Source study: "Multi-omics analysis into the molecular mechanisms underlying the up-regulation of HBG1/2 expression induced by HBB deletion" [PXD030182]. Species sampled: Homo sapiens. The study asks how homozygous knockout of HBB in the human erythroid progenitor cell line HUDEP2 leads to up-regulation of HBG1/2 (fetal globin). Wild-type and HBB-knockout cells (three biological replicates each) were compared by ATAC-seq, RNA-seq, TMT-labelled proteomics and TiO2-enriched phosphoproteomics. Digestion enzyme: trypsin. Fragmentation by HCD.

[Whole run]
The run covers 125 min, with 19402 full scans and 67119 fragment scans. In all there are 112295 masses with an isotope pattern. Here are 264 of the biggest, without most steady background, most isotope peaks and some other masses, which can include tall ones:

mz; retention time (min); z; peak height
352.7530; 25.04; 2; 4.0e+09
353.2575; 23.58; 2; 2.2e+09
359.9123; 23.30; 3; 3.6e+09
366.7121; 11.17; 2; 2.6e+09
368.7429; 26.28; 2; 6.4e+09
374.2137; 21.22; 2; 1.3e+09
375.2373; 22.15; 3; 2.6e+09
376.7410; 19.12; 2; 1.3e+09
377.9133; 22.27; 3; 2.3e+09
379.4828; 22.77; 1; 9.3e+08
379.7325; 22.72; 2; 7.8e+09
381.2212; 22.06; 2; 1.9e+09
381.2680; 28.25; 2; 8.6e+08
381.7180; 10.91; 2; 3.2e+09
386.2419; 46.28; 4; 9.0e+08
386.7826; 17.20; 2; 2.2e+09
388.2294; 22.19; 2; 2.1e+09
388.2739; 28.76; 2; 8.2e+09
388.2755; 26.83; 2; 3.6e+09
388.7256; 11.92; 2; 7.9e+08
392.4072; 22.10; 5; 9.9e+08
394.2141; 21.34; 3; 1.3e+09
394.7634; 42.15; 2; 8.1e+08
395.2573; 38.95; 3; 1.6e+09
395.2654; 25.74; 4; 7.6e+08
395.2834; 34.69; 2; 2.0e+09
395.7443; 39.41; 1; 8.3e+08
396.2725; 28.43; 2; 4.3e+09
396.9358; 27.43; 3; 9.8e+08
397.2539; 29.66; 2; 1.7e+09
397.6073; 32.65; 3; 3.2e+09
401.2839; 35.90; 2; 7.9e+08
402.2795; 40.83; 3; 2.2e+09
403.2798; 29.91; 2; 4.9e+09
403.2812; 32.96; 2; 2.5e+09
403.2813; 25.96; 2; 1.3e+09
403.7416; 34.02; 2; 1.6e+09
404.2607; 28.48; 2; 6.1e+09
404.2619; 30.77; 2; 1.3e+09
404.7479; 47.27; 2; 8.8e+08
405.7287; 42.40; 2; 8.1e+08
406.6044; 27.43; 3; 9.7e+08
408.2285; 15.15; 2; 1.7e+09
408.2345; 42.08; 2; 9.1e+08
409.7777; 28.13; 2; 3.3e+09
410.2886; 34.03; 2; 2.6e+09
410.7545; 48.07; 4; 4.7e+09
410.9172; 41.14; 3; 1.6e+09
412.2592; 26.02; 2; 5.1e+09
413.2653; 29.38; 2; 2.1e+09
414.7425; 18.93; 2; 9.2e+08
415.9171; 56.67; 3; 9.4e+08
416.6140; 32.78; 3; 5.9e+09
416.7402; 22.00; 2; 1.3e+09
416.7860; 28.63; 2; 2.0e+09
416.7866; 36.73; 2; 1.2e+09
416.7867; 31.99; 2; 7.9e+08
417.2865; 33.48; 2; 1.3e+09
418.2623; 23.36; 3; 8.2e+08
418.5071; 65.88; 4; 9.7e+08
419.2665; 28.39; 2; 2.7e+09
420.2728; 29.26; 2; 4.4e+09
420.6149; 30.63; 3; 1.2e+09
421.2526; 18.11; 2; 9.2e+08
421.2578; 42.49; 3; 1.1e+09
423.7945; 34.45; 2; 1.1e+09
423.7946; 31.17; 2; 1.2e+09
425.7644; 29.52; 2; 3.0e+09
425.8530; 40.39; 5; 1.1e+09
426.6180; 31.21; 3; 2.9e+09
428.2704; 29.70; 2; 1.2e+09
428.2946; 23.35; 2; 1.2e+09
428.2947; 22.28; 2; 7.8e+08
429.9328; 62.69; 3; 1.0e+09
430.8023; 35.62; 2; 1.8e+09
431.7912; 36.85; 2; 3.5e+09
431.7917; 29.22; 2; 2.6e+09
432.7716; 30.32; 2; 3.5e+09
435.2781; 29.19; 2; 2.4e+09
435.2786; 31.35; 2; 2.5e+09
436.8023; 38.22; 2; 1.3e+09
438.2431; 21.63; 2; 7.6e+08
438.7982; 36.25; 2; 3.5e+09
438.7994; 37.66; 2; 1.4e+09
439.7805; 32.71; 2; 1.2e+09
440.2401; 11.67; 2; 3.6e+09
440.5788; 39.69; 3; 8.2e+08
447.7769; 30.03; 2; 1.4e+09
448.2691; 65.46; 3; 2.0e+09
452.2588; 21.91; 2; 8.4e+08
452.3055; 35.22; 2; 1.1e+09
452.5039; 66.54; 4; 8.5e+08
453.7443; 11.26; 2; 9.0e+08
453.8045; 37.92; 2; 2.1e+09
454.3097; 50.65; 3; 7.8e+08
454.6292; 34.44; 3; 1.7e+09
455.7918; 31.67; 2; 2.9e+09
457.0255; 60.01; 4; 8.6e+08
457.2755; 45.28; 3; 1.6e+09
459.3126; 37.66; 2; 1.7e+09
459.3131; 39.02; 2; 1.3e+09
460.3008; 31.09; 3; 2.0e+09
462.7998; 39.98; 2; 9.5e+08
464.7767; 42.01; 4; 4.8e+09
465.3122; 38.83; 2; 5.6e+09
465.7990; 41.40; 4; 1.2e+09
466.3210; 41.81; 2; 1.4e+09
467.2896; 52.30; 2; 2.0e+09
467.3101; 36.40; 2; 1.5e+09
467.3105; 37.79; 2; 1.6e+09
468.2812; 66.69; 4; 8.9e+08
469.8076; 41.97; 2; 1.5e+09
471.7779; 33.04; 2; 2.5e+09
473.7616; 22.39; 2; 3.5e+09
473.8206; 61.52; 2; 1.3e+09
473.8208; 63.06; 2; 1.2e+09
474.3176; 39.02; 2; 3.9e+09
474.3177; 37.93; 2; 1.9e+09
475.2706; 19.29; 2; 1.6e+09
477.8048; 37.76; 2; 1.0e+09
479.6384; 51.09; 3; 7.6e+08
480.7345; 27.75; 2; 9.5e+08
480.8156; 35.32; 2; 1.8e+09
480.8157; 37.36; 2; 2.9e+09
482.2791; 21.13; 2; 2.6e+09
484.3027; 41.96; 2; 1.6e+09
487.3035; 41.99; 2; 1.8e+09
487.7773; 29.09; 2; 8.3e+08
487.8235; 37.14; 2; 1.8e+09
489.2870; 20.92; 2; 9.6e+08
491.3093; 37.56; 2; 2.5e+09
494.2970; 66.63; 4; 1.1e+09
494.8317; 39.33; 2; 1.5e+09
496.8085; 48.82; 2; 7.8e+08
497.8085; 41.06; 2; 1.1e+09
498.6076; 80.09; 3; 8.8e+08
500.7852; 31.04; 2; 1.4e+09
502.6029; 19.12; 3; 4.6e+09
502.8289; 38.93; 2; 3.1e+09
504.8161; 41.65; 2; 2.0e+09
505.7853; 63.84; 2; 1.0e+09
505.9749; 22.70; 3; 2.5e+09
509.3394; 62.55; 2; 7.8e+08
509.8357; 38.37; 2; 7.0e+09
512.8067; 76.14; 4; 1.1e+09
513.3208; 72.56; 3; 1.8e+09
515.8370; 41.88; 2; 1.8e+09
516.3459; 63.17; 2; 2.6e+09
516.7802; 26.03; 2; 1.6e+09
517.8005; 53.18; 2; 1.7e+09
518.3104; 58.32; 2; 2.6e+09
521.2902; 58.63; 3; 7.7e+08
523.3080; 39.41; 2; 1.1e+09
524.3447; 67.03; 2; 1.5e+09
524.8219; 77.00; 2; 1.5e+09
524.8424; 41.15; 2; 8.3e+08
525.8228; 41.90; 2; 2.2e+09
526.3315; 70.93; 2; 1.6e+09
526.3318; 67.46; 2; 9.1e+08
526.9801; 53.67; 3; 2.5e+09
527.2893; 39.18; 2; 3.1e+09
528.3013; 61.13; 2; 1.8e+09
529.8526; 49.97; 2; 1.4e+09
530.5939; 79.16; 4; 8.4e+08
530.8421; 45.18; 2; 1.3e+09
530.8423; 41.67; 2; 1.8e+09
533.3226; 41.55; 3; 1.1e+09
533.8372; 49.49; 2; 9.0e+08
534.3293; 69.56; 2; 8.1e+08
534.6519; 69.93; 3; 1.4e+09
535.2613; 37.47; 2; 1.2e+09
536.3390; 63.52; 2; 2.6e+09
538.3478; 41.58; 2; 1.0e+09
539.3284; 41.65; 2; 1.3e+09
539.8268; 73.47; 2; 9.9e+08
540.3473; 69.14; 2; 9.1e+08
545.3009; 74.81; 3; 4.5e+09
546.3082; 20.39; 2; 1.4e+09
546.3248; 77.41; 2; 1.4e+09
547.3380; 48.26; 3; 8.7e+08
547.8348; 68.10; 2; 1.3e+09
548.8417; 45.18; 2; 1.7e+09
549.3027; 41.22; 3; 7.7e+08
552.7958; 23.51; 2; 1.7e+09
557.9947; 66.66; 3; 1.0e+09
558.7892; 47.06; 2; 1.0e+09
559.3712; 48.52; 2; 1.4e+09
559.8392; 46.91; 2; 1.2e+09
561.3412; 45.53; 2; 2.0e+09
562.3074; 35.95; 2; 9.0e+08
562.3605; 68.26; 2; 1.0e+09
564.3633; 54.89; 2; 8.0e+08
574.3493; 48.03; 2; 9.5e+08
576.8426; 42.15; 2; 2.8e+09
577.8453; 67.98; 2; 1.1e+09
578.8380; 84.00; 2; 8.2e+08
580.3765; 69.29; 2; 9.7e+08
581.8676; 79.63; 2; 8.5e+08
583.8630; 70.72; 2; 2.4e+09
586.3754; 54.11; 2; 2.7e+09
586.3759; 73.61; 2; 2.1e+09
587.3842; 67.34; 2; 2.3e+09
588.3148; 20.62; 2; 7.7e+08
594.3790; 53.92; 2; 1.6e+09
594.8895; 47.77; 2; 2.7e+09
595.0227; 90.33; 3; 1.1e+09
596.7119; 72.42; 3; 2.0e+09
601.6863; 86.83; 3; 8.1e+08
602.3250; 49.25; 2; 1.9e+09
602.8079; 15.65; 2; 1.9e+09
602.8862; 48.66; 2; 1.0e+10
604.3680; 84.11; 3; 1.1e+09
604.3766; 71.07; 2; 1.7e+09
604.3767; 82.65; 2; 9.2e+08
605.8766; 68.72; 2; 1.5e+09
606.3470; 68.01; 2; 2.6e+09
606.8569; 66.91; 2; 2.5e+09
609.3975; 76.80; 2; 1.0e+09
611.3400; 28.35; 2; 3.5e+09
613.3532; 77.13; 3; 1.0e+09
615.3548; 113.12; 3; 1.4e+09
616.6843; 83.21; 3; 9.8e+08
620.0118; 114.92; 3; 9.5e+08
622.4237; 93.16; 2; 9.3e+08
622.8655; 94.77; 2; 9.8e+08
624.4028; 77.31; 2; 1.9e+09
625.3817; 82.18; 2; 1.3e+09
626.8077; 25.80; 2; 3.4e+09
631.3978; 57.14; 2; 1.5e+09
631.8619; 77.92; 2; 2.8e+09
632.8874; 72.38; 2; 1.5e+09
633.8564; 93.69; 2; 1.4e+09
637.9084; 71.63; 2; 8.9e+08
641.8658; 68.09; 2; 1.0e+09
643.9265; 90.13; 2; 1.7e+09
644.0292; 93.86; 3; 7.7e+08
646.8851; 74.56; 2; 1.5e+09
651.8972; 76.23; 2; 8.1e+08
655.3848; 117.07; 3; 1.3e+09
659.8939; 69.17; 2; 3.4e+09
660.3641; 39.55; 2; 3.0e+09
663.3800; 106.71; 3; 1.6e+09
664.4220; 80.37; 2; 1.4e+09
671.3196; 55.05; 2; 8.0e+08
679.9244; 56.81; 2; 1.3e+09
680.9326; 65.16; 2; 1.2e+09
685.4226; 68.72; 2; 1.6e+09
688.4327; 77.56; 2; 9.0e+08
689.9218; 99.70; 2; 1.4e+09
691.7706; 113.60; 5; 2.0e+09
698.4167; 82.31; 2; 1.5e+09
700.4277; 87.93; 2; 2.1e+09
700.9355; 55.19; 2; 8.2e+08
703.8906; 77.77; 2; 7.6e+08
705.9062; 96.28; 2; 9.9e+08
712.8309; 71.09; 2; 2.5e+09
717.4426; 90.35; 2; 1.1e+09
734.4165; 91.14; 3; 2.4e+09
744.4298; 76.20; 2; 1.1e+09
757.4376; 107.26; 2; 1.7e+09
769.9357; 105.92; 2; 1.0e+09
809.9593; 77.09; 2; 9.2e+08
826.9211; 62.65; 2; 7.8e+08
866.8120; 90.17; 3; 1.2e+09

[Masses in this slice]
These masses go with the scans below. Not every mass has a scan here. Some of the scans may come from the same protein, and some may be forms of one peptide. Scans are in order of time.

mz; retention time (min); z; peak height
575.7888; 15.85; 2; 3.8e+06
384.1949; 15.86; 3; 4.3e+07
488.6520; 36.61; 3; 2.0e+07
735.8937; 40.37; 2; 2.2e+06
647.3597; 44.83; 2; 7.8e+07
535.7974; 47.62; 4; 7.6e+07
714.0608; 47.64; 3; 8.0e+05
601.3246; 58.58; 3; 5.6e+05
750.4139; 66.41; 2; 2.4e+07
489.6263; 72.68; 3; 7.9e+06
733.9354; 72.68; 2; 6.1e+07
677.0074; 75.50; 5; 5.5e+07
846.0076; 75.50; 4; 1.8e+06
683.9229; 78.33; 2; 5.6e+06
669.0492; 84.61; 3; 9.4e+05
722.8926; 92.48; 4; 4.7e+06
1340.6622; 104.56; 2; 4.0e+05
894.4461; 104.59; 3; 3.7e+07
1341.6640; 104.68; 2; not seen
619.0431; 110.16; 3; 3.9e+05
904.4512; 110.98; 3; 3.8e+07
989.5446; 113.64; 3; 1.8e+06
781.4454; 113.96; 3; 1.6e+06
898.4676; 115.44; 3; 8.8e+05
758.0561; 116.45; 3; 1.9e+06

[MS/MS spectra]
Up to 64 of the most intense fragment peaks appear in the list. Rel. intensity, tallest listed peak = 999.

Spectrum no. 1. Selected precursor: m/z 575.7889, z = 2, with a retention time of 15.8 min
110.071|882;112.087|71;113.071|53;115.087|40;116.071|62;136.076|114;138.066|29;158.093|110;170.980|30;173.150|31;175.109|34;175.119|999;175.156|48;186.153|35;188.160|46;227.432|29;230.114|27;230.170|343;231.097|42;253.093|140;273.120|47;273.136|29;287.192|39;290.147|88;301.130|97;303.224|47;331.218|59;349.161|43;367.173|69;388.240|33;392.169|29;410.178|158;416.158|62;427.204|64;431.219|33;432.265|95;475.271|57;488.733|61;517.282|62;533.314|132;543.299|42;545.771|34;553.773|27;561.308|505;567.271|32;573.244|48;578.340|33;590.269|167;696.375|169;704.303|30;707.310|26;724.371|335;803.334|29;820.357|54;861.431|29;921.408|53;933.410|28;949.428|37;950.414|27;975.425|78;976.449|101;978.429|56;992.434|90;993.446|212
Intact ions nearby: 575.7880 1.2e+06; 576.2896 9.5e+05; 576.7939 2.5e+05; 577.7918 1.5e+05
Proposed peptide: [TMT6plex]-TTEYHDR
Posterior probability: 99%
Source protein: Bifunctional glutamate/proline--tRNA ligase (EPRS1, P07814)
Peak assignments: 110.071 = immonium H, 112.087 = immonium R-NH3, 136.076 = immonium Y, 158.093 = y1-NH3, 175.119 = y1, 230.170 = tag ion, 231.097 = internal TE, 253.093 = internal HD, 273.120 = y2-NH3, 273.136 = internal YH-CO, 290.147 = y2, 301.130 = internal YH, 303.224 = a1, 331.218 = b1, 410.178 = y3-NH3, 416.158 = internal YHD, 427.204 = y3, 431.219 = b5^2, 432.265 = b2, 488.733 = b6^2, 533.314 = a3, 543.299 = b3-H2O, 561.308 = b3, 567.271 = p-NH3^2, 573.244 = y4-NH3, 590.269 = y4, 696.375 = a4, 724.371 = b4, 803.334 = y6-NH3, 820.357 = y6, 861.431 = b5, 976.449 = b6

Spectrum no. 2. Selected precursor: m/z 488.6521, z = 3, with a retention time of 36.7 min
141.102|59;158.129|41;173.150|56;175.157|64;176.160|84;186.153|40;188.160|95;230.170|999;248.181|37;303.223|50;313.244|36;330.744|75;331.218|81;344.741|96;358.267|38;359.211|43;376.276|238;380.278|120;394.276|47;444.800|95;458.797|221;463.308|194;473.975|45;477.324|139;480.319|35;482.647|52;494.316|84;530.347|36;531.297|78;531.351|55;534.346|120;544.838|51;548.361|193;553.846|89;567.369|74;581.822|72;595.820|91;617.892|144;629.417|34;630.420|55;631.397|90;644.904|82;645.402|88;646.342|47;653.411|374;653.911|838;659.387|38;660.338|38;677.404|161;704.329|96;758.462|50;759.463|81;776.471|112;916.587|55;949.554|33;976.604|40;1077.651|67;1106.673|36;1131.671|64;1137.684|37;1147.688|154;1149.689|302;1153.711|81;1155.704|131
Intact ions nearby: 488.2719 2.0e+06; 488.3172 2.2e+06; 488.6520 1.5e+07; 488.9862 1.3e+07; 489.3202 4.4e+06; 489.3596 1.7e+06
Proposed peptide: [TMT6plex]-TK[TMT6plex]VEATK[TMT6plex]
Posterior probability: 99%
Source protein: Bifunctional glutamate/proline--tRNA ligase (EPRS1, P07814)
Peak assignments: 230.170 = tag ion, 303.223 = a1, 331.218 = b1, 344.741 = b2^2, 358.267 = y1-H2O, 376.276 = y1, 394.276 = b3^2, 458.797 = b4^2, 477.324 = y2, 482.647 = p-H2O^3, 494.316 = b5^2, 530.347 = y3-H2O, 544.838 = b6^2, 548.361 = y3, 567.369 = y6^2, 659.387 = y4-H2O, 677.404 = y4, 758.462 = y5-H2O, 776.471 = y5, 916.587 = b4

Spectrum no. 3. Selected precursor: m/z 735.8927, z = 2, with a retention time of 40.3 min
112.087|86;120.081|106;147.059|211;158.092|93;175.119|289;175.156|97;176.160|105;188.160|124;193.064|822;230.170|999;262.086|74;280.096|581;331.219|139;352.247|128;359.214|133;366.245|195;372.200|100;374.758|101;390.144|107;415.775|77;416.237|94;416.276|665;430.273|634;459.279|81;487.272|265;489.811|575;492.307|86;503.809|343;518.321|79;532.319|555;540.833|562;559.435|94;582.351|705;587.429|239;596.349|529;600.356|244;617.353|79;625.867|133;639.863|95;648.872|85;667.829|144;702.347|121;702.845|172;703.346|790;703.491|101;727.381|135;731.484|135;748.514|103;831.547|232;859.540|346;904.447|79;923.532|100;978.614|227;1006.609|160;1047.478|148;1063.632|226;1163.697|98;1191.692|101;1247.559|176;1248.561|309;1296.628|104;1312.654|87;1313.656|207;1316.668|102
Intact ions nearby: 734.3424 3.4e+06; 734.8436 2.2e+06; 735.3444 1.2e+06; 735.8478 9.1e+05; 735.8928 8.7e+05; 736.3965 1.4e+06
Proposed peptide: [+229.1629]-K[+229.1629]GSQFGQSC[+71.0371]
Posterior probability: 90%
Source protein: Bifunctional glutamate/proline--tRNA ligase (EPRS1, P07814)
Peak assignments: 120.081 = immonium F, 193.064 = y1, 230.170 = tag ion, 262.086 = y2-H2O, 280.096 = y2, 390.144 = y3-H2O, 430.273 = b4^2, 503.809 = b5^2, 532.319 = b6^2, 559.435 = a1, 587.429 = b1, 596.349 = b7^2, 639.863 = b8^2, 703.491 = a3, 727.381 = p-NH3^2, 731.484 = b3, 831.547 = a4, 859.540 = b4, 978.614 = a5, 1006.609 = b5, 1063.632 = b6, 1163.697 = a7, 1191.692 = b7

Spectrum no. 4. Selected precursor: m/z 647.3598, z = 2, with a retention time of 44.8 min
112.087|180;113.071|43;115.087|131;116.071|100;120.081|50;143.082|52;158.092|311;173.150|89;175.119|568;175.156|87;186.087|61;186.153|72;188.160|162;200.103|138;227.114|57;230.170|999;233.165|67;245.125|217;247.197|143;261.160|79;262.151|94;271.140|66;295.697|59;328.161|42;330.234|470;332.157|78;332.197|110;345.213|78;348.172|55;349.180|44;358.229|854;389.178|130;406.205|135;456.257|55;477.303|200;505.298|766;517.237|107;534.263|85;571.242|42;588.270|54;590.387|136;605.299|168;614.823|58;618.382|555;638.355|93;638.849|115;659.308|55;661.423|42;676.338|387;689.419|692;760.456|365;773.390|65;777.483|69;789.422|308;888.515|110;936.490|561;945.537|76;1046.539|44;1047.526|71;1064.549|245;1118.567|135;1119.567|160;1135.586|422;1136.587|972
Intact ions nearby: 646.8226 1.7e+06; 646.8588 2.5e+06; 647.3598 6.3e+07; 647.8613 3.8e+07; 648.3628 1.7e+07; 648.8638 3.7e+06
Proposed peptide: [TMT6plex]-QFIAAQGSSR
Posterior probability: 99%
Source protein: Bifunctional glutamate/proline--tRNA ligase (EPRS1, P07814)
Peak assignments: 112.087 = immonium R-NH3, 115.087 = internal AA-CO, 120.081 = immonium F, 143.082 = internal AA, 158.092 = y1-NH3, 175.119 = y1, 186.087 = internal QG, 200.103 = internal AQ, 230.170 = tag ion, 233.165 = internal FI-CO, 245.125 = y2-NH3, 261.160 = internal FI, 262.151 = y2, 271.140 = internal AAQ, 328.161 = internal AAQG, 330.234 = a1, 332.157 = y3-NH3, 332.197 = internal FIA, 349.180 = y3, 358.229 = b1, 389.178 = y4-NH3, 406.205 = y4, 477.303 = a2, 505.298 = b2, 517.237 = y5-NH3, 534.263 = y5, 588.270 = y6-NH3, 590.387 = a3, 605.299 = y6, 618.382 = b3, 638.355 = p-H2O^2, 638.849 = p-NH3^2, 659.308 = y7-NH3, 661.423 = a4, 676.338 = y7, 689.419 = b4, 760.456 = b5, 789.422 = y8, 888.515 = b6, 936.490 = y9, 945.537 = b7

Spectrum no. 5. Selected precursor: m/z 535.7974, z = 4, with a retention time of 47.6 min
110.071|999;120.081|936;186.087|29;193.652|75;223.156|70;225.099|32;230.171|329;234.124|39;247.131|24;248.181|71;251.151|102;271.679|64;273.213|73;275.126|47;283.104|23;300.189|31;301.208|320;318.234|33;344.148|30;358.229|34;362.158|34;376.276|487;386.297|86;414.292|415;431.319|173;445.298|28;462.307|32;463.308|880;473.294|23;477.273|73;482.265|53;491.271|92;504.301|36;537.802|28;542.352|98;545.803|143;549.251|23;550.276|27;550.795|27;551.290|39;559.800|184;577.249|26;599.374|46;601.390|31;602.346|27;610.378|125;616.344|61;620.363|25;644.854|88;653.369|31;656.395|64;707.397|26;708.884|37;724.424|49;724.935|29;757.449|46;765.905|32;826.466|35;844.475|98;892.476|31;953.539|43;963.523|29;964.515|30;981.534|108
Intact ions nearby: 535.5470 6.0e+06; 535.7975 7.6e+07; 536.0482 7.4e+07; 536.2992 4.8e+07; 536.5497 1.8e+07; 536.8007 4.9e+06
Proposed peptide: [TMT6plex]-AIQGGTSHHLGQNFSK[TMT6plex]
Posterior probability: 99%
Source protein: Bifunctional glutamate/proline--tRNA ligase (EPRS1, P07814)
Peak assignments: 110.071 = immonium H, 120.081 = immonium F, 186.087 = internal QG, 223.156 = y2-H2O^2, 225.099 = internal SH, 230.171 = tag ion, 247.131 = internal HH-CO, 251.151 = internal HL, 273.213 = a1, 275.126 = internal HH, 301.208 = b1, 344.148 = internal SHH-H2O, 362.158 = internal SHH, 376.276 = y1, 386.297 = a2, 414.292 = b2, 445.298 = y2-H2O, 463.308 = y2, 482.265 = b8-H2O^2, 491.271 = b8^2, 542.352 = b3, 550.795 = b9-H2O^2, 551.290 = b9-NH3^2, 559.800 = b9^2, 599.374 = b4, 610.378 = y3, 616.344 = b10^2, 644.854 = b11^2, 656.395 = b5, 707.397 = y4-NH3, 708.884 = b12^2, 724.424 = y4, 757.449 = b6, 765.905 = b13^2, 826.466 = b7-H2O, 844.475 = b7, 892.476 = y6-NH3, 953.539 = a8, 963.523 = b8-H2O, 964.515 = b8-NH3, 981.534 = b8

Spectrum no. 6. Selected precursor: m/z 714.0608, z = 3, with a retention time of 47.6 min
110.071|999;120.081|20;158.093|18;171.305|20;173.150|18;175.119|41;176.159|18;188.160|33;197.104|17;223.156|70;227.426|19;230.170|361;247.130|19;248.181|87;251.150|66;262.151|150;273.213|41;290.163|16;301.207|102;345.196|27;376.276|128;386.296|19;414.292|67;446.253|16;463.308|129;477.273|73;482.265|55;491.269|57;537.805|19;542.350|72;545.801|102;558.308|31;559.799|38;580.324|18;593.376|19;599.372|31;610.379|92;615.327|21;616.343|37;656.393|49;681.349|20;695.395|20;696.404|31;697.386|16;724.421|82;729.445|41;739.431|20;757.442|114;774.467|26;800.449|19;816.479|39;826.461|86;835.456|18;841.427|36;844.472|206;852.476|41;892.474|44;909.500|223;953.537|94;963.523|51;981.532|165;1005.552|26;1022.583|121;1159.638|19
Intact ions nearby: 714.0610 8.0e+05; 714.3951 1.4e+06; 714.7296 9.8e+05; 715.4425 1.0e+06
The same neutral mass as scan 5, at another charge and at about the same time. Recurring here: scan 5's b8, b8^2, b9^2, b10^2, y1, y2, y3 and y4.
Proposed peptide: [TMT6plex]-AIQGGTSHHLGQNFSK[TMT6plex]
Posterior probability: 99%
Source protein: Bifunctional glutamate/proline--tRNA ligase (EPRS1, P07814)
Peak assignments: 110.071 = immonium H, 120.081 = immonium F, 223.156 = internal HL-CO, 230.170 = tag ion, 251.150 = internal HL, 273.213 = a1, 301.207 = b1, 376.276 = y1, 386.296 = a2, 414.292 = b2, 446.253 = y6-H2O^2, 463.308 = y2, 482.265 = b8-H2O^2, 491.269 = b8^2, 542.350 = b3, 559.799 = b9^2, 580.324 = y8^2, 599.372 = b4, 610.379 = y3, 616.343 = b10^2, 656.393 = b5, 724.421 = y4, 729.445 = a6, 739.431 = b6-H2O, 757.442 = b6, 816.479 = a7, 826.461 = b7-H2O, 835.456 = y5-NH3, 844.472 = b7, 852.476 = y5, 892.474 = y6-NH3, 909.500 = y6, 953.537 = a8, 963.523 = b8-H2O, 981.532 = b8, 1005.552 = y7-NH3, 1022.583 = y7, 1159.638 = y8

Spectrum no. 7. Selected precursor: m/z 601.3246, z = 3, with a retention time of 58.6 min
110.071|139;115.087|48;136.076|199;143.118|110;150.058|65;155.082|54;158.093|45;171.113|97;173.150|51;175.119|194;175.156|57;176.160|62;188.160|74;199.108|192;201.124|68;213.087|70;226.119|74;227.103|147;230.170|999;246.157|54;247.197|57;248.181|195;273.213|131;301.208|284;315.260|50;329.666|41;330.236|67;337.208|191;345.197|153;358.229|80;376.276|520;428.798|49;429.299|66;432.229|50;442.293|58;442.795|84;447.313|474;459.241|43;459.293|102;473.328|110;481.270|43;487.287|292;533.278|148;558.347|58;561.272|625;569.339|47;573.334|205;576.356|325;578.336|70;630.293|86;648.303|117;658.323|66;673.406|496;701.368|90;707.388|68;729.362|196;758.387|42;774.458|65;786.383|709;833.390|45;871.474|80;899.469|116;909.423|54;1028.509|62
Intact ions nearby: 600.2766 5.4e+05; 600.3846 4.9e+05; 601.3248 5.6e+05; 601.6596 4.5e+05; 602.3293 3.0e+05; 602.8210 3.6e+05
Proposed peptide: [TMT6plex]-N[Deamidated]SEPAGLETPEAK[TMT6plex]
Posterior probability: 99%
Source protein: Bifunctional glutamate/proline--tRNA ligase (EPRS1, P07814)
Peak assignments: 143.118 = internal GL-CO, 171.113 = internal GL, 199.108 = internal TP, 226.119 = internal PAG, 227.103 = internal EP, 230.170 = tag ion, 337.208 = y4^2, 345.197 = b1, 376.276 = y1, 429.299 = y2-H2O, 432.229 = b2, 447.313 = y2, 533.278 = a3, 558.347 = y3-H2O, 561.272 = b3, 576.356 = y3, 658.323 = b4, 673.406 = y4, 701.368 = a5, 729.362 = b5, 758.387 = a6, 774.458 = y5, 786.383 = b6, 871.474 = a7, 899.469 = b7, 1028.509 = b8

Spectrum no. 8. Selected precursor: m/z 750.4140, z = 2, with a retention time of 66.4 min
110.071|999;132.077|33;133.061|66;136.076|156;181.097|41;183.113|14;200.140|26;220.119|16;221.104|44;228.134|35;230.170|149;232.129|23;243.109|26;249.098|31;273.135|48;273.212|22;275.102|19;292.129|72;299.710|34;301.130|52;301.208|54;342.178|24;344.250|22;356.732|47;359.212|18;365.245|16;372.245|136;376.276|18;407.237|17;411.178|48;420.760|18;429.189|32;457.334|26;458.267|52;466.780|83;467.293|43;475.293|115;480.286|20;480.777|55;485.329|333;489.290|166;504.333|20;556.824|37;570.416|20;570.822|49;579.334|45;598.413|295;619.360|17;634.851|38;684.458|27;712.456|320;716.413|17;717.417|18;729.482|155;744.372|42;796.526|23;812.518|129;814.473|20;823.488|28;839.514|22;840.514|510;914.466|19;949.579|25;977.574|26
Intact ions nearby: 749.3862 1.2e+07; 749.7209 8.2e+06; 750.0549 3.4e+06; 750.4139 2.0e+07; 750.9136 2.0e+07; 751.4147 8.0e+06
Proposed peptide: [TMT6plex]-AALLNQHYQVN
Posterior probability: 99%
Source protein: Bifunctional glutamate/proline--tRNA ligase (EPRS1, P07814)
Peak assignments: 110.071 = immonium H, 133.061 = y1, 136.076 = immonium Y, 200.140 = internal LN-CO, 228.134 = internal LN, 230.170 = tag ion, 232.129 = y2, 243.109 = internal NQ, 273.135 = internal HY-CO, 273.212 = a1, 292.129 = internal YQ, 301.130 = internal HY, 301.208 = b1, 342.178 = y3-H2O, 344.250 = a2, 372.245 = b2, 429.189 = internal QHY, 457.334 = a3, 480.286 = b7-H2O^2, 480.777 = b7-NH3^2, 485.329 = b3, 489.290 = b7^2, 570.416 = a4, 570.822 = b8^2, 598.413 = b4, 634.851 = b9^2, 684.458 = a5, 712.456 = b5, 812.518 = a6, 823.488 = b6-NH3, 840.514 = b6, 949.579 = a7, 977.574 = b7

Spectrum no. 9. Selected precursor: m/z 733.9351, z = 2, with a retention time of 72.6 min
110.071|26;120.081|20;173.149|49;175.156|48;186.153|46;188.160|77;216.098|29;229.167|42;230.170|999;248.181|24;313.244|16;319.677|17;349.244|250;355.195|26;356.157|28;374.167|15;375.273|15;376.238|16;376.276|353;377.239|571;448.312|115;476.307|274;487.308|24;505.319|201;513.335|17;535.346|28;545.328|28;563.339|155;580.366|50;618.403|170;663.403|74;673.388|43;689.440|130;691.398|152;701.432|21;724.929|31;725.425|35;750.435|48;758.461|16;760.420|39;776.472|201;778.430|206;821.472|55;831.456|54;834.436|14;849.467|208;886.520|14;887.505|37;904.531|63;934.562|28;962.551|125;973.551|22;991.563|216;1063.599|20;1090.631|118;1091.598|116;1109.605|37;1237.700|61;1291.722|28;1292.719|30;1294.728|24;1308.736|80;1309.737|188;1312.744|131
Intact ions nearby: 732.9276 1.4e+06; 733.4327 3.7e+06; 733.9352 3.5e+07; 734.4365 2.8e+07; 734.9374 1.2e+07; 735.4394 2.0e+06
Proposed peptide: [TMT6plex]-FVSQSALEK[TMT6plex]
Posterior probability: 99%
Source protein: Bifunctional glutamate/proline--tRNA ligase (EPRS1, P07814)
Peak assignments: 120.081 = immonium F, 216.098 = internal SQ, 230.170 = tag ion, 349.244 = a1, 374.167 = internal SQSA, 376.276 = y1, 377.239 = b1, 448.312 = a2, 476.307 = b2, 487.308 = y2-H2O, 505.319 = y2, 535.346 = a3, 545.328 = b3-H2O, 563.339 = b3, 618.403 = y3, 663.403 = a4, 673.388 = b4-H2O, 689.440 = y4, 691.398 = b4, 724.929 = p-H2O^2, 725.425 = p-NH3^2, 750.435 = a5, 758.461 = y5-H2O, 760.420 = b5-H2O, 776.472 = y5, 778.430 = b5, 821.472 = a6, 831.456 = b6-H2O, 849.467 = b6, 886.520 = y6-H2O, 887.505 = y6-NH3, 904.531 = y6, 934.562 = a7, 962.551 = b7, 973.551 = y7-H2O, 991.563 = y7, 1063.599 = a8, 1090.631 = y8, 1091.598 = b8

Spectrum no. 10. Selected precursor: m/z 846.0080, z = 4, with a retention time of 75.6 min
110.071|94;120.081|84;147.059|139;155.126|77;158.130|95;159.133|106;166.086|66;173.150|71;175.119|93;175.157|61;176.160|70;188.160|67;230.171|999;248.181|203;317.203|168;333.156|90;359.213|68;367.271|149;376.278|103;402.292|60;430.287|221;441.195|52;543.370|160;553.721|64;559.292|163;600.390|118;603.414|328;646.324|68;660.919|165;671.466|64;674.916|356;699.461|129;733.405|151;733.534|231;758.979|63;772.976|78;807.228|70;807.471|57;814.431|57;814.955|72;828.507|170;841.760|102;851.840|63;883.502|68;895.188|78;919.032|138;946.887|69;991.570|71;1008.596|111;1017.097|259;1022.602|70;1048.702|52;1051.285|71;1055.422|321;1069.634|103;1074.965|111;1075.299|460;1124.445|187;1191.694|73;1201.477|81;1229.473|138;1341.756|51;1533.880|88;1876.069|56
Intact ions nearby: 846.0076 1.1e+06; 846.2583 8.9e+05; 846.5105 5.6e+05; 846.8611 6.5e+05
Proposed peptide: [TMT6plex]-SLIGVEYK[TMT6plex]PVSATGAEDK[TMT6plex]DK[TMT6plex]K[TMT6plex]
Posterior probability: 99%
Source protein: Bifunctional glutamate/proline--tRNA ligase (EPRS1, P07814)
Peak assignments: 230.171 = tag ion, 317.203 = b1, 367.271 = y2^2, 376.278 = y1, 402.292 = a2, 430.287 = b2, 543.370 = b3, 600.390 = b4, 603.414 = y4^2, 660.919 = y5^2, 671.466 = a5, 674.916 = b8^2, 699.461 = b5, 733.534 = y2, 772.976 = b10^2, 828.507 = b6, 841.760 = p-NH3^4, 851.840 = y15^3, 883.502 = b19^3, 919.032 = y11^2, 946.887 = y18^3, 991.570 = b7, 1017.097 = y13^2

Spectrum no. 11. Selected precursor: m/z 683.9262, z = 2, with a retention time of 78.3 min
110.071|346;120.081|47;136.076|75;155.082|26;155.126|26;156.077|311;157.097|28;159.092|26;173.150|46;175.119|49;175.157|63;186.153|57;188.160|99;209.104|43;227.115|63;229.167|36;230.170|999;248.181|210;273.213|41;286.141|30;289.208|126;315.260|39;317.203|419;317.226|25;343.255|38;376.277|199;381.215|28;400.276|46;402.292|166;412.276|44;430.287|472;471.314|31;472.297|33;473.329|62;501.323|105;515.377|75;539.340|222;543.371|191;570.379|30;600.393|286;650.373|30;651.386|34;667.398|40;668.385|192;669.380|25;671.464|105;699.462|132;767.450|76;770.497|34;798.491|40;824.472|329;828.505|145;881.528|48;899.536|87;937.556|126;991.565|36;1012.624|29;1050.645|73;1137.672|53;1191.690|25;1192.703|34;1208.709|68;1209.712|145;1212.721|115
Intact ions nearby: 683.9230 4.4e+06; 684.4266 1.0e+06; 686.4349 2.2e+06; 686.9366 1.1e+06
Relative to scan 10, this peptide measures about 2014.17 Da lighter. The peaks in common include that scan's b1, b2, b3, b4, b5, b6, b7 and y1.
Proposed peptide: [TMT6plex]-SLIGVEYK[TMT6plex]
Posterior probability: 90%
Source protein: Bifunctional glutamate/proline--tRNA ligase (EPRS1, P07814)
Peak assignments: 136.076 = immonium Y, 157.097 = internal GV, 230.170 = tag ion, 286.141 = internal GVE, 289.208 = a1, 317.203 = b1, 376.277 = y1, 402.292 = a2, 412.276 = b2-H2O, 430.287 = b2, 515.377 = a3, 539.340 = y2, 543.371 = b3, 600.393 = b4, 650.373 = y3-H2O, 668.385 = y3, 671.464 = a5, 699.462 = b5, 767.450 = y4, 824.472 = y5, 828.505 = b6, 937.556 = y6, 991.565 = b7, 1050.645 = y7

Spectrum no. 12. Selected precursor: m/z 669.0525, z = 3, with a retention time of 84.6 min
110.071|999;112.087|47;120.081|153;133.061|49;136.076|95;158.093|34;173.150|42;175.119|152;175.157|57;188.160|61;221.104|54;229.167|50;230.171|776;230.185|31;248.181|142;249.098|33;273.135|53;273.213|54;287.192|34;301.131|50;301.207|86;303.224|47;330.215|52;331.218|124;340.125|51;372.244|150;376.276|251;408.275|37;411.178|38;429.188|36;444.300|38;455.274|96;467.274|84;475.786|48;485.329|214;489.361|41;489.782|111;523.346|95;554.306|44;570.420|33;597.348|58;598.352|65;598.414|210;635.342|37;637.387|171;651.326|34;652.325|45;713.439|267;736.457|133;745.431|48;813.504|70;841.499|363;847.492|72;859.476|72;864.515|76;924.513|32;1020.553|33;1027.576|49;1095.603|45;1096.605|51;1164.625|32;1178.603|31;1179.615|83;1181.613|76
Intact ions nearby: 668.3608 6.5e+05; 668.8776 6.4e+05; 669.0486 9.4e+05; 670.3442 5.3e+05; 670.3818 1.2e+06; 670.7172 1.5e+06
Against scan 8, the neutral mass is about 505.32 Da heavier. The peaks in common include that scan's b1, b2, b3 and b4.
Proposed peptide: [TMT6plex]-AALLN[Deamidated]QHYQVNFK[TMT6plex]
Posterior probability: 90%
Source protein: Bifunctional glutamate/proline--tRNA ligase (EPRS1, P07814)
Peak assignments: 110.071 = immonium H, 120.081 = immonium F, 136.076 = immonium Y, 230.171 = tag ion, 273.135 = internal HY-CO, 273.213 = a1, 301.131 = internal HY, 301.207 = b1, 372.244 = b2, 376.276 = y1, 429.188 = internal QHY, 485.329 = b3, 489.782 = b7^2, 523.346 = y2, 570.420 = a4, 598.414 = b4, 635.342 = b9^2, 637.387 = y3, 713.439 = b5, 736.457 = y4, 813.504 = a6, 841.499 = b6, 847.492 = y5-NH3, 864.515 = y5, 1027.576 = y6

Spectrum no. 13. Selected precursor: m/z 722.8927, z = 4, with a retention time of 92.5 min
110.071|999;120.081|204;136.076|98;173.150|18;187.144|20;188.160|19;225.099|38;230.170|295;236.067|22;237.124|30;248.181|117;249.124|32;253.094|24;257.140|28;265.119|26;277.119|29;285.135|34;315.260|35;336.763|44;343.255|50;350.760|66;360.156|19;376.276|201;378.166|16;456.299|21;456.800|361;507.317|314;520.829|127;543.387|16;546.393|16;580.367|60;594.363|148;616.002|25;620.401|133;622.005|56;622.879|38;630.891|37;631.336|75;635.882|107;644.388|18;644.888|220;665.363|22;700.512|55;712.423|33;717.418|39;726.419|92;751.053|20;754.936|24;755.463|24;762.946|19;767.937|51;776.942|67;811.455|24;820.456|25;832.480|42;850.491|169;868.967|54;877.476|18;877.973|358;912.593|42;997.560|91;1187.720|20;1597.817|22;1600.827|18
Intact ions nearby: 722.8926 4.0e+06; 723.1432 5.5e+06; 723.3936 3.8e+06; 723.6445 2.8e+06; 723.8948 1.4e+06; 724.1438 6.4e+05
Proposed peptide: [TMT6plex]-IK[TMT6plex]PDQFTYTSDHFETIMK[TMT6plex]
Posterior probability: 99%
Source protein: Bifunctional glutamate/proline--tRNA ligase (EPRS1, P07814)
Peak assignments: 110.071 = immonium H, 120.081 = immonium F, 136.076 = immonium Y, 225.099 = internal DH-CO, 230.170 = tag ion, 237.124 = internal TY-CO, 249.124 = internal FT, 253.094 = internal DH, 257.140 = internal HF-CO, 265.119 = internal TY, 277.119 = internal FE, 285.135 = internal HF, 315.260 = a1, 343.255 = b1, 350.760 = b2^2, 360.156 = internal FET-H2O, 376.276 = y1, 378.166 = internal FET, 456.800 = b4^2, 507.317 = y2, 520.829 = b5^2, 594.363 = b6^2, 620.401 = y3, 631.336 = b12^3, 635.882 = b7-H2O^2, 644.888 = b7^2, 700.512 = b2, 717.418 = b8-H2O^2, 726.419 = b8^2, 767.937 = b9-H2O^2, 776.942 = b9^2, 811.455 = b10-H2O^2, 820.456 = b10^2, 832.480 = y5-H2O, 850.491 = y5, 868.967 = b11-H2O^2, 877.973 = b11^2, 912.593 = b4, 997.560 = y6, 1187.720 = b6

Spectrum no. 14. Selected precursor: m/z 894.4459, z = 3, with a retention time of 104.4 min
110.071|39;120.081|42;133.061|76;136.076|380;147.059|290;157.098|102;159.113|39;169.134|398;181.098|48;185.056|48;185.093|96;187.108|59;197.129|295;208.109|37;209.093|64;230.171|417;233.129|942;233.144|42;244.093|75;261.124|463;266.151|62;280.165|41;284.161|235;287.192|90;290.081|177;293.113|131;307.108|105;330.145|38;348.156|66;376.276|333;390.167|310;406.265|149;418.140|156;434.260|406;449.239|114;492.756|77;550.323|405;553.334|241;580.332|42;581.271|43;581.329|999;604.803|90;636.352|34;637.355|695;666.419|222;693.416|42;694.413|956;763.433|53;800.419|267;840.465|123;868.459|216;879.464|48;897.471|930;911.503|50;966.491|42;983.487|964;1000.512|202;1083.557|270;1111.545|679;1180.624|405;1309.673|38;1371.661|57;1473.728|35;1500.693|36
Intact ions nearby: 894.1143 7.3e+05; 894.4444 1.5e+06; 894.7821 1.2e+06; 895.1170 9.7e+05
Proposed peptide: [+229.1629]-GFFIC[+71.0371]DQPYEPVSPYSC[+71.0371]K[+229.1629] picked at isotope +1
Posterior probability: 90%
Source protein: Bifunctional glutamate/proline--tRNA ligase (EPRS1, P07814)
Peak assignments: 120.081 = immonium F, 136.076 = immonium Y, 157.098 = internal SP-CO, 159.113 = internal VS-CO, 169.134 = internal PV-CO, 185.093 = internal SP, 187.108 = internal VS, 197.129 = internal PV, 230.171 = tag ion, 233.129 = internal PY-CO, 244.093 = internal DQ, 261.124 = internal PY, 266.151 = internal PVS-H2O, 284.161 = internal PVS, 287.192 = b1, 290.081 = internal C[+71.0371]D, 293.113 = internal YE, 330.145 = internal SPY-H2O, 348.156 = internal SPY, 376.276 = y1, 390.167 = internal PYE, 406.265 = a2, 418.140 = internal C[+71.0371]DQ, 434.260 = b2, 449.239 = y5^2, 492.756 = y6^2, 550.323 = y2, 553.334 = a3, 581.329 = b3, 637.355 = y3, 666.419 = a4, 694.413 = b4, 800.419 = y4, 840.465 = a5, 868.459 = b5, 879.464 = y5-H2O, 897.471 = y5, 966.491 = y6-H2O, 983.487 = b6, 1083.557 = a7, 1111.545 = b7, 1180.624 = y8, 1309.673 = y9, 1371.661 = b9, 1500.693 = b10

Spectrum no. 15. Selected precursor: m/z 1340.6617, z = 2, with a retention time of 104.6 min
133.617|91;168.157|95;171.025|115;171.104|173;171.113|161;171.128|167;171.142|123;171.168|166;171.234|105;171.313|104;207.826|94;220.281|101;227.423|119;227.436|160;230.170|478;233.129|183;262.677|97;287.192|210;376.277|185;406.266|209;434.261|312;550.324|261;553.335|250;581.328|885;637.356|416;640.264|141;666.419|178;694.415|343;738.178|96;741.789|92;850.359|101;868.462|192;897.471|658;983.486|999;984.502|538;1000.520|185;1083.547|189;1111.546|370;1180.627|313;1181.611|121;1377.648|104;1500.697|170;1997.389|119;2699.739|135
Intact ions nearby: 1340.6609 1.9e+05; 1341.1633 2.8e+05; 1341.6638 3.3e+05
Proposed peptide: [+229.1629]-GFFIC[+71.0371]DQPYEPVSPYSC[+71.0371]K[+229.1629]
Posterior probability: 90%
Source protein: Bifunctional glutamate/proline--tRNA ligase (EPRS1, P07814)
Peak assignments: 230.170 = tag ion, 287.192 = b1, 376.277 = y1, 406.266 = a2, 434.261 = b2, 550.324 = y2, 553.335 = a3, 581.328 = b3, 637.356 = y3, 666.419 = a4, 694.415 = b4, 868.462 = b5, 897.471 = y5, 983.486 = b6, 984.502 = y6, 1083.547 = a7, 1111.546 = b7, 1180.627 = y8, 1500.697 = b10

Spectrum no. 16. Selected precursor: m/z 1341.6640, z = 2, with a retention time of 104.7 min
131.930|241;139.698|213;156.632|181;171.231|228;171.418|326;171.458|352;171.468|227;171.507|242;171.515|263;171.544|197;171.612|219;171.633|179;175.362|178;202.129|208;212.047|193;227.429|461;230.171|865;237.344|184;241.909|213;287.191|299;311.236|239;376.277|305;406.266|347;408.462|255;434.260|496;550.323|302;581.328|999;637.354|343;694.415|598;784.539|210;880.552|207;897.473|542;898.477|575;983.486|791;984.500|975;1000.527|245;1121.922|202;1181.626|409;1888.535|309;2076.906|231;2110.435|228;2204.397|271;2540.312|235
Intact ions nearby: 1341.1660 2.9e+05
Proposed peptide: [+229.1629]-GFFIC[+71.0371]DQPYEPVSPYSC[+71.0371]K[+229.1629] picked at isotope +2
Posterior probability: 85%
Source protein: Bifunctional glutamate/proline--tRNA ligase (EPRS1, P07814)
Peak assignments: 230.171 = tag ion, 287.191 = b1, 376.277 = y1, 406.266 = a2, 434.260 = b2, 550.323 = y2, 581.328 = b3, 637.354 = y3, 694.415 = b4, 897.473 = y5, 898.477 = y5 iso1, 983.486 = b6, 984.500 = y6

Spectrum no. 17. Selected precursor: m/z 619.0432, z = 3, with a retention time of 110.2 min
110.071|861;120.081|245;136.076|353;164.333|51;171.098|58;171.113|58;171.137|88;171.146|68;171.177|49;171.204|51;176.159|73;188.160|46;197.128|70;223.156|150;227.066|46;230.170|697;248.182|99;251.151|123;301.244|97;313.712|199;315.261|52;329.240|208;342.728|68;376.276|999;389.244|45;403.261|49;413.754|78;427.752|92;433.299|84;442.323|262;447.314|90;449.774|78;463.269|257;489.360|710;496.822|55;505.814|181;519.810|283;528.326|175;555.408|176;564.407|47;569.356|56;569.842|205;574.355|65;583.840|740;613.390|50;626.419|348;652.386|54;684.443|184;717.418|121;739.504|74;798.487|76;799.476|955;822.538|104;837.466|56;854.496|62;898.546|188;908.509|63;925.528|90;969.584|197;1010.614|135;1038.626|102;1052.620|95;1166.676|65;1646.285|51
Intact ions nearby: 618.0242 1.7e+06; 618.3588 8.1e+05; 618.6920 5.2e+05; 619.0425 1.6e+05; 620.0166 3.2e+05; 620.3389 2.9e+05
Proposed peptide: [TMT6plex]-VILEDVAM[Oxidation]LHIK[TMT6plex]
Posterior probability: 99%
Source protein: Bifunctional glutamate/proline--tRNA ligase (EPRS1, P07814)
Peak assignments: 110.071 = immonium H, 171.113 = internal VA, 223.156 = internal LH-CO, 230.170 = tag ion, 251.151 = internal LH, 301.244 = a1, 313.712 = y3^2, 329.240 = b1, 376.276 = y1, 442.323 = b2, 489.360 = y2, 555.408 = b3, 626.419 = y3, 739.504 = y4, 799.476 = b5, 822.538 = y5-CH4SO, 898.546 = b6, 969.584 = b7, 1052.620 = b8-CH4SO

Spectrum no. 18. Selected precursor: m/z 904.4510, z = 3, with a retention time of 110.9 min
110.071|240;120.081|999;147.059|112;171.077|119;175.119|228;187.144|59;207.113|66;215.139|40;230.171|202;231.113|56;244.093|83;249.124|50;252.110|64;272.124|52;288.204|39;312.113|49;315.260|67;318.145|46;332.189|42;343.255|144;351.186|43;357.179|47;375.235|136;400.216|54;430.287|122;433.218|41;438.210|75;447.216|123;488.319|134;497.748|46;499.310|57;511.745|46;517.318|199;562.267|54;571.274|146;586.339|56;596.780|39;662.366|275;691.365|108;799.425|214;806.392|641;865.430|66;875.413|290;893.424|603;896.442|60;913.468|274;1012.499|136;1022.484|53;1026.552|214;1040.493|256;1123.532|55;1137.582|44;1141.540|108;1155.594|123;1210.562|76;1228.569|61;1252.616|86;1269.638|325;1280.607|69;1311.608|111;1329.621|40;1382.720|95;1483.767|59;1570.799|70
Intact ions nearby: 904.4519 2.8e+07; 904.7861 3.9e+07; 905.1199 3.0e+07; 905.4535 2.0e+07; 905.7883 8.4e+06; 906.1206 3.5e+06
Proposed peptide: [+229.1629]-LSSC[+71.0371]DSFTSTINELNHC[+71.0371]LSLR
Posterior probability: 90%
Source protein: Bifunctional glutamate/proline--tRNA ligase (EPRS1, P07814)
Peak assignments: 110.071 = immonium H, 120.081 = immonium F, 175.119 = y1, 187.144 = internal TI-CO, 215.139 = internal TI, 230.171 = tag ion, 231.113 = internal FT-H2O, 244.093 = internal NE, 249.124 = internal FT, 252.110 = internal NH, 288.204 = y2, 312.113 = internal HC[+71.0371], 315.260 = a1, 343.255 = b1, 357.179 = internal INE, 375.235 = y3, 400.216 = y6^2, 430.287 = b2, 488.319 = y4, 499.310 = b3-H2O, 517.318 = b3, 662.366 = y5, 691.365 = b4, 799.425 = y6, 806.392 = b5, 865.430 = a6, 875.413 = b6-H2O, 893.424 = b6, 896.442 = y7-NH3, 913.468 = y7, 1012.499 = a7, 1022.484 = b7-H2O, 1026.552 = y8, 1040.493 = b7, 1123.532 = b8-H2O, 1137.582 = y9-H2O, 1141.540 = b8, 1155.594 = y9, 1210.562 = b9-H2O, 1228.569 = b9, 1252.616 = y10-NH3, 1269.638 = y10, 1311.608 = b10-H2O, 1329.621 = b10, 1382.720 = y11, 1483.767 = y12, 1570.799 = y13

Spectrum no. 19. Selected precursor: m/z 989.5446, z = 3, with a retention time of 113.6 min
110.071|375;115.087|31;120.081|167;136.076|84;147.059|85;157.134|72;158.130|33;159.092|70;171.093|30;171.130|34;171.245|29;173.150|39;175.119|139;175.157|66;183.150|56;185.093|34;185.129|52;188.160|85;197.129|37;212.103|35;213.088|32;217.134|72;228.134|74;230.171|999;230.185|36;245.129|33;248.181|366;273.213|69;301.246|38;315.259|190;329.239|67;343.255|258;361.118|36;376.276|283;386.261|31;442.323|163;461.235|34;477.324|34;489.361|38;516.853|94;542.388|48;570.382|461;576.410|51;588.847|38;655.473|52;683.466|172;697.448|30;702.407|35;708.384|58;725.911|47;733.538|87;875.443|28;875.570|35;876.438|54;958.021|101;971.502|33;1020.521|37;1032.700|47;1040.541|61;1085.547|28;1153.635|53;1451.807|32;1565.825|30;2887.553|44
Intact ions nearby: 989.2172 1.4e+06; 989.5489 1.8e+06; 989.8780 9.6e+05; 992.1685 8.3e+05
Proposed peptide: [+229.1629]-IVQIPFC[+71.0371]GEIDC[+71.0371]EDWIK[+229.1629]K[+229.1629] picked at isotope +1
Posterior probability: 90%
Source protein: Bifunctional glutamate/proline--tRNA ligase (EPRS1, P07814)
Peak assignments: 120.081 = immonium F, 159.092 = immonium W, 230.171 = tag ion, 315.259 = a1, 343.255 = b1, 361.118 = internal C[+71.0371]GE, 376.276 = y1, 442.323 = b2, 516.853 = y4^2, 542.388 = a3, 570.382 = b3, 655.473 = a4, 683.466 = b4, 725.911 = y7^2, 733.538 = y2, 1032.700 = y4

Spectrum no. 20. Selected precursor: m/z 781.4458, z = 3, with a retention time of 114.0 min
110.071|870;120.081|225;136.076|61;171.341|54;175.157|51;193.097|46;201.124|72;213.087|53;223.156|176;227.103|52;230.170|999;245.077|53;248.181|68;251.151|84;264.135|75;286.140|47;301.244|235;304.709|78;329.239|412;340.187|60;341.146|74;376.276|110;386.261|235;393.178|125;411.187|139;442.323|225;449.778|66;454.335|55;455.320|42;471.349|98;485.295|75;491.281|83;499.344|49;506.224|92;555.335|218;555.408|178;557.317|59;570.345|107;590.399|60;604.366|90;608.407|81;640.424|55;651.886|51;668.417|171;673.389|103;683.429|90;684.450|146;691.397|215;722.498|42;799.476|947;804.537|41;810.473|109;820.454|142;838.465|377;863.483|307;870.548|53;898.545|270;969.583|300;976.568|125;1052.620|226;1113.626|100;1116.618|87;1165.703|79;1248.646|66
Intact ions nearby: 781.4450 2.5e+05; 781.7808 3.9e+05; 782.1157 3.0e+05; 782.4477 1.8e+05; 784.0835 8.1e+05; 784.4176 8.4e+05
Relative to scan 17, the neutral mass is about 487.21 Da heavier. Recurring here: that scan's b1, b2, b3, b5, b6 and b7. Shifted by that mass, divided by the ion's charge: that scan's y1 to 863.483 (y5 here), y2 to 976.568 (y6 here), y3 to 1113.626 (y7 here), y3^2 to 557.317 (y7^2 here).
Proposed peptide: [TMT6plex]-VILEDVAM[Oxidation]LHIK[TMT6plex]PDQF
Posterior probability: 99%
Source protein: Bifunctional glutamate/proline--tRNA ligase (EPRS1, P07814)
Peak assignments: 110.071 = immonium H, 120.081 = immonium F, 213.087 = internal PD, 223.156 = internal LH-CO, 230.170 = tag ion, 245.077 = internal ED, 251.151 = internal LH, 286.140 = internal DVA, 301.244 = a1, 329.239 = b1, 341.146 = internal PDQ, 442.323 = b2, 455.320 = internal K[TMT6plex]P, 471.349 = internal IK[TMT6plex], 506.224 = y4, 555.408 = b3, 557.317 = y7^2, 570.345 = internal K[TMT6plex]PD, 608.407 = internal HIK[TMT6plex], 683.429 = internal IK[TMT6plex]PD, 684.450 = b4, 799.476 = b5, 863.483 = y5, 870.548 = a6, 898.545 = b6, 969.583 = b7, 976.568 = y6, 1052.620 = b8-CH4SO, 1113.626 = y7, 1116.618 = b8, 1165.703 = b9-CH4SO

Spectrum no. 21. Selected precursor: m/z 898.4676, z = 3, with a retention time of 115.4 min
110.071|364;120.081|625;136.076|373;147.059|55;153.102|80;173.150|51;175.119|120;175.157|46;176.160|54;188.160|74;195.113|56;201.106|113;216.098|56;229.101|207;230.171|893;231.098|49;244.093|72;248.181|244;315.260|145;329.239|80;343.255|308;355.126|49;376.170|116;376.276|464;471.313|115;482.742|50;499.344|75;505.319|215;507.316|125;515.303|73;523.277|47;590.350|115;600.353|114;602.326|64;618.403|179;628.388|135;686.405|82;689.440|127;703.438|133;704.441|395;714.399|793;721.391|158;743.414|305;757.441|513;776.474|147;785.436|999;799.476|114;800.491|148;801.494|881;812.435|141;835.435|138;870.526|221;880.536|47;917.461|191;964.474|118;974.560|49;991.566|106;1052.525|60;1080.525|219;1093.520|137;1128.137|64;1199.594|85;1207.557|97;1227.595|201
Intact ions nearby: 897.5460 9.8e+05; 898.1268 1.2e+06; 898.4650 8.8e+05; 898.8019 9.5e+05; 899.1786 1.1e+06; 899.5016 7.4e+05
Proposed peptide: [+229.1629]-LGVEN[+0.9840]C[+71.0371]YFPMFVSQSALEK[+229.1629] picked at isotope +1
Posterior probability: 90%
Source protein: Bifunctional glutamate/proline--tRNA ligase (EPRS1, P07814)
Peak assignments: 120.081 = immonium F, 136.076 = immonium Y, 230.171 = tag ion, 315.260 = a1, 343.255 = b1, 376.170 = internal FPM, 376.276 = y1, 499.344 = b3, 505.319 = y2, 618.403 = y3, 628.388 = b4, 689.440 = y4, 743.414 = b5, 776.474 = y5, 917.461 = b6, 991.566 = y7, 1052.525 = a7, 1080.525 = b7, 1199.594 = a8, 1227.595 = b8

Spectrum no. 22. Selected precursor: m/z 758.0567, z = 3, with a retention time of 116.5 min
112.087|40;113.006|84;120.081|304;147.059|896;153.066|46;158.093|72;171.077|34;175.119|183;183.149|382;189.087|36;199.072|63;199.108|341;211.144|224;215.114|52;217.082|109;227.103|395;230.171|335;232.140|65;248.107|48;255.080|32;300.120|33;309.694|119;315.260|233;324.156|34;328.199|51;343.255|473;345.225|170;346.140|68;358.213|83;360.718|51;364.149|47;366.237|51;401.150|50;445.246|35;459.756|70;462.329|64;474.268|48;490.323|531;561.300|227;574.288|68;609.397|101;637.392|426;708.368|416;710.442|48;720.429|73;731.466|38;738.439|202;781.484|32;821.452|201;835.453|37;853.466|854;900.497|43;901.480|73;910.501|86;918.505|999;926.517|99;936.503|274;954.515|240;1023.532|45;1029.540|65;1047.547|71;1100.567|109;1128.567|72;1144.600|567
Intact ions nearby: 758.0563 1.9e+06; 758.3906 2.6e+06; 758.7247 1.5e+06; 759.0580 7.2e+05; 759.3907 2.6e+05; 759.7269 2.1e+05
Proposed peptide: [+229.1629]-IFFTDTC[+71.0371]PEPLFSELGR
Posterior probability: 90%
Source protein: Syntaxin-binding protein 2 (STXBP2, Q15833)
Peak assignments: 112.087 = immonium R-NH3, 120.081 = immonium F, 158.093 = y1-NH3, 175.119 = y1, 183.149 = internal PL-CO, 189.087 = internal TD-CO, 199.072 = internal TD-H2O, 199.108 = internal PE-CO, 211.144 = internal PL, 215.114 = y2-NH3, 217.082 = internal TD, 227.103 = internal PE, 230.171 = tag ion, 232.140 = y2, 315.260 = a1, 324.156 = internal PEP, 328.199 = y3-NH3, 343.255 = b1, 345.225 = y3, 346.140 = internal FTD-H2O, 358.213 = internal PLF, 364.149 = internal FTD, 401.150 = internal C[+71.0371]PE, 445.246 = internal PLFS, 459.756 = y8^2, 462.329 = a2, 474.268 = y4, 490.323 = b2, 561.300 = y5, 574.288 = internal PLFSE, 609.397 = a3, 637.392 = b3, 708.368 = y6, 710.442 = a4, 720.429 = b4-H2O, 738.439 = b4, 821.452 = y7, 835.453 = b5-H2O, 853.466 = b5, 900.497 = y8-H2O, 901.480 = y8-NH3, 918.505 = y8, 926.517 = a6, 936.503 = b6-H2O, 954.515 = b6, 1029.540 = y9-H2O, 1047.547 = y9, 1100.567 = a7, 1128.567 = b7, 1144.600 = y10

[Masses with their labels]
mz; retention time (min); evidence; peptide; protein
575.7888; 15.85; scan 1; [TMT6plex]-TTEYHDR; EPRS1
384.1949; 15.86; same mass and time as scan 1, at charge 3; [TMT6plex]-TTEYHDR; EPRS1
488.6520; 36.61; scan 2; [TMT6plex]-TK[TMT6plex]VEATK[TMT6plex]; EPRS1
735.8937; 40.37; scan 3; [+229.1629]-K[+229.1629]GSQFGQSC[+71.0371]; EPRS1
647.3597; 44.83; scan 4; [TMT6plex]-QFIAAQGSSR; EPRS1
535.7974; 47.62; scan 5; [TMT6plex]-AIQGGTSHHLGQNFSK[TMT6plex]; EPRS1
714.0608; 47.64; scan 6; [TMT6plex]-AIQGGTSHHLGQNFSK[TMT6plex]; EPRS1
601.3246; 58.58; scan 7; [TMT6plex]-N[Deamidated]SEPAGLETPEAK[TMT6plex]; EPRS1
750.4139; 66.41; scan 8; [TMT6plex]-AALLNQHYQVN; EPRS1
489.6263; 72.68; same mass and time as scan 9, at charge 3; [TMT6plex]-FVSQSALEK[TMT6plex]; EPRS1
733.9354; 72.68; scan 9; [TMT6plex]-FVSQSALEK[TMT6plex]; EPRS1
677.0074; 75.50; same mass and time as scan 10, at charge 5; [TMT6plex]-SLIGVEYK[TMT6plex]PVSATGAEDK[TMT6plex]DK[TMT6plex]K[TMT6plex]; EPRS1
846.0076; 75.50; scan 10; [TMT6plex]-SLIGVEYK[TMT6plex]PVSATGAEDK[TMT6plex]DK[TMT6plex]K[TMT6plex]; EPRS1
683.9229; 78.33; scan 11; [TMT6plex]-SLIGVEYK[TMT6plex]; EPRS1
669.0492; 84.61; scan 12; [TMT6plex]-AALLN[Deamidated]QHYQVNFK[TMT6plex]; EPRS1
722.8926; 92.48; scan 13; [TMT6plex]-IK[TMT6plex]PDQFTYTSDHFETIMK[TMT6plex]; EPRS1
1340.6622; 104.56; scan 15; [+229.1629]-GFFIC[+71.0371]DQPYEPVSPYSC[+71.0371]K[+229.1629]; EPRS1
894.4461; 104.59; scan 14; [+229.1629]-GFFIC[+71.0371]DQPYEPVSPYSC[+71.0371]K[+229.1629] picked at isotope +1; EPRS1
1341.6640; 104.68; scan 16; [+229.1629]-GFFIC[+71.0371]DQPYEPVSPYSC[+71.0371]K[+229.1629] picked at isotope +2; EPRS1
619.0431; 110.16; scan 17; [TMT6plex]-VILEDVAM[Oxidation]LHIK[TMT6plex]; EPRS1
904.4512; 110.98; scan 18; [+229.1629]-LSSC[+71.0371]DSFTSTINELNHC[+71.0371]LSLR; EPRS1
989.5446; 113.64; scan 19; [+229.1629]-IVQIPFC[+71.0371]GEIDC[+71.0371]EDWIK[+229.1629]K[+229.1629] picked at isotope +1; EPRS1
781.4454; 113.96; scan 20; [TMT6plex]-VILEDVAM[Oxidation]LHIK[TMT6plex]PDQF; EPRS1
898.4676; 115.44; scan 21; [+229.1629]-LGVEN[+0.9840]C[+71.0371]YFPMFVSQSALEK[+229.1629] picked at isotope +1; EPRS1
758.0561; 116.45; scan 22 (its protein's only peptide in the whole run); [+229.1629]-IFFTDTC[+71.0371]PEPLFSELGR; STXBP2 (rests on one peptide)

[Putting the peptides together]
- Scans 1, 2, 3, 4, 5, 6, 7, 8, 9, 10, 11, 12, 13, 14, 15, 16, 17, 18, 19, 20 and 21: 18 peptides of Bifunctional glutamate/proline--tRNA ligase (EPRS1, P07814). These scans cover residues 89-109, 217-229, 251-278, 328-336, 396-402, 473-482, 676-693, 719-725, 890-902, 944-964, 1071-1089, 1235-1250 and 1442-1459 of its 1512 residues.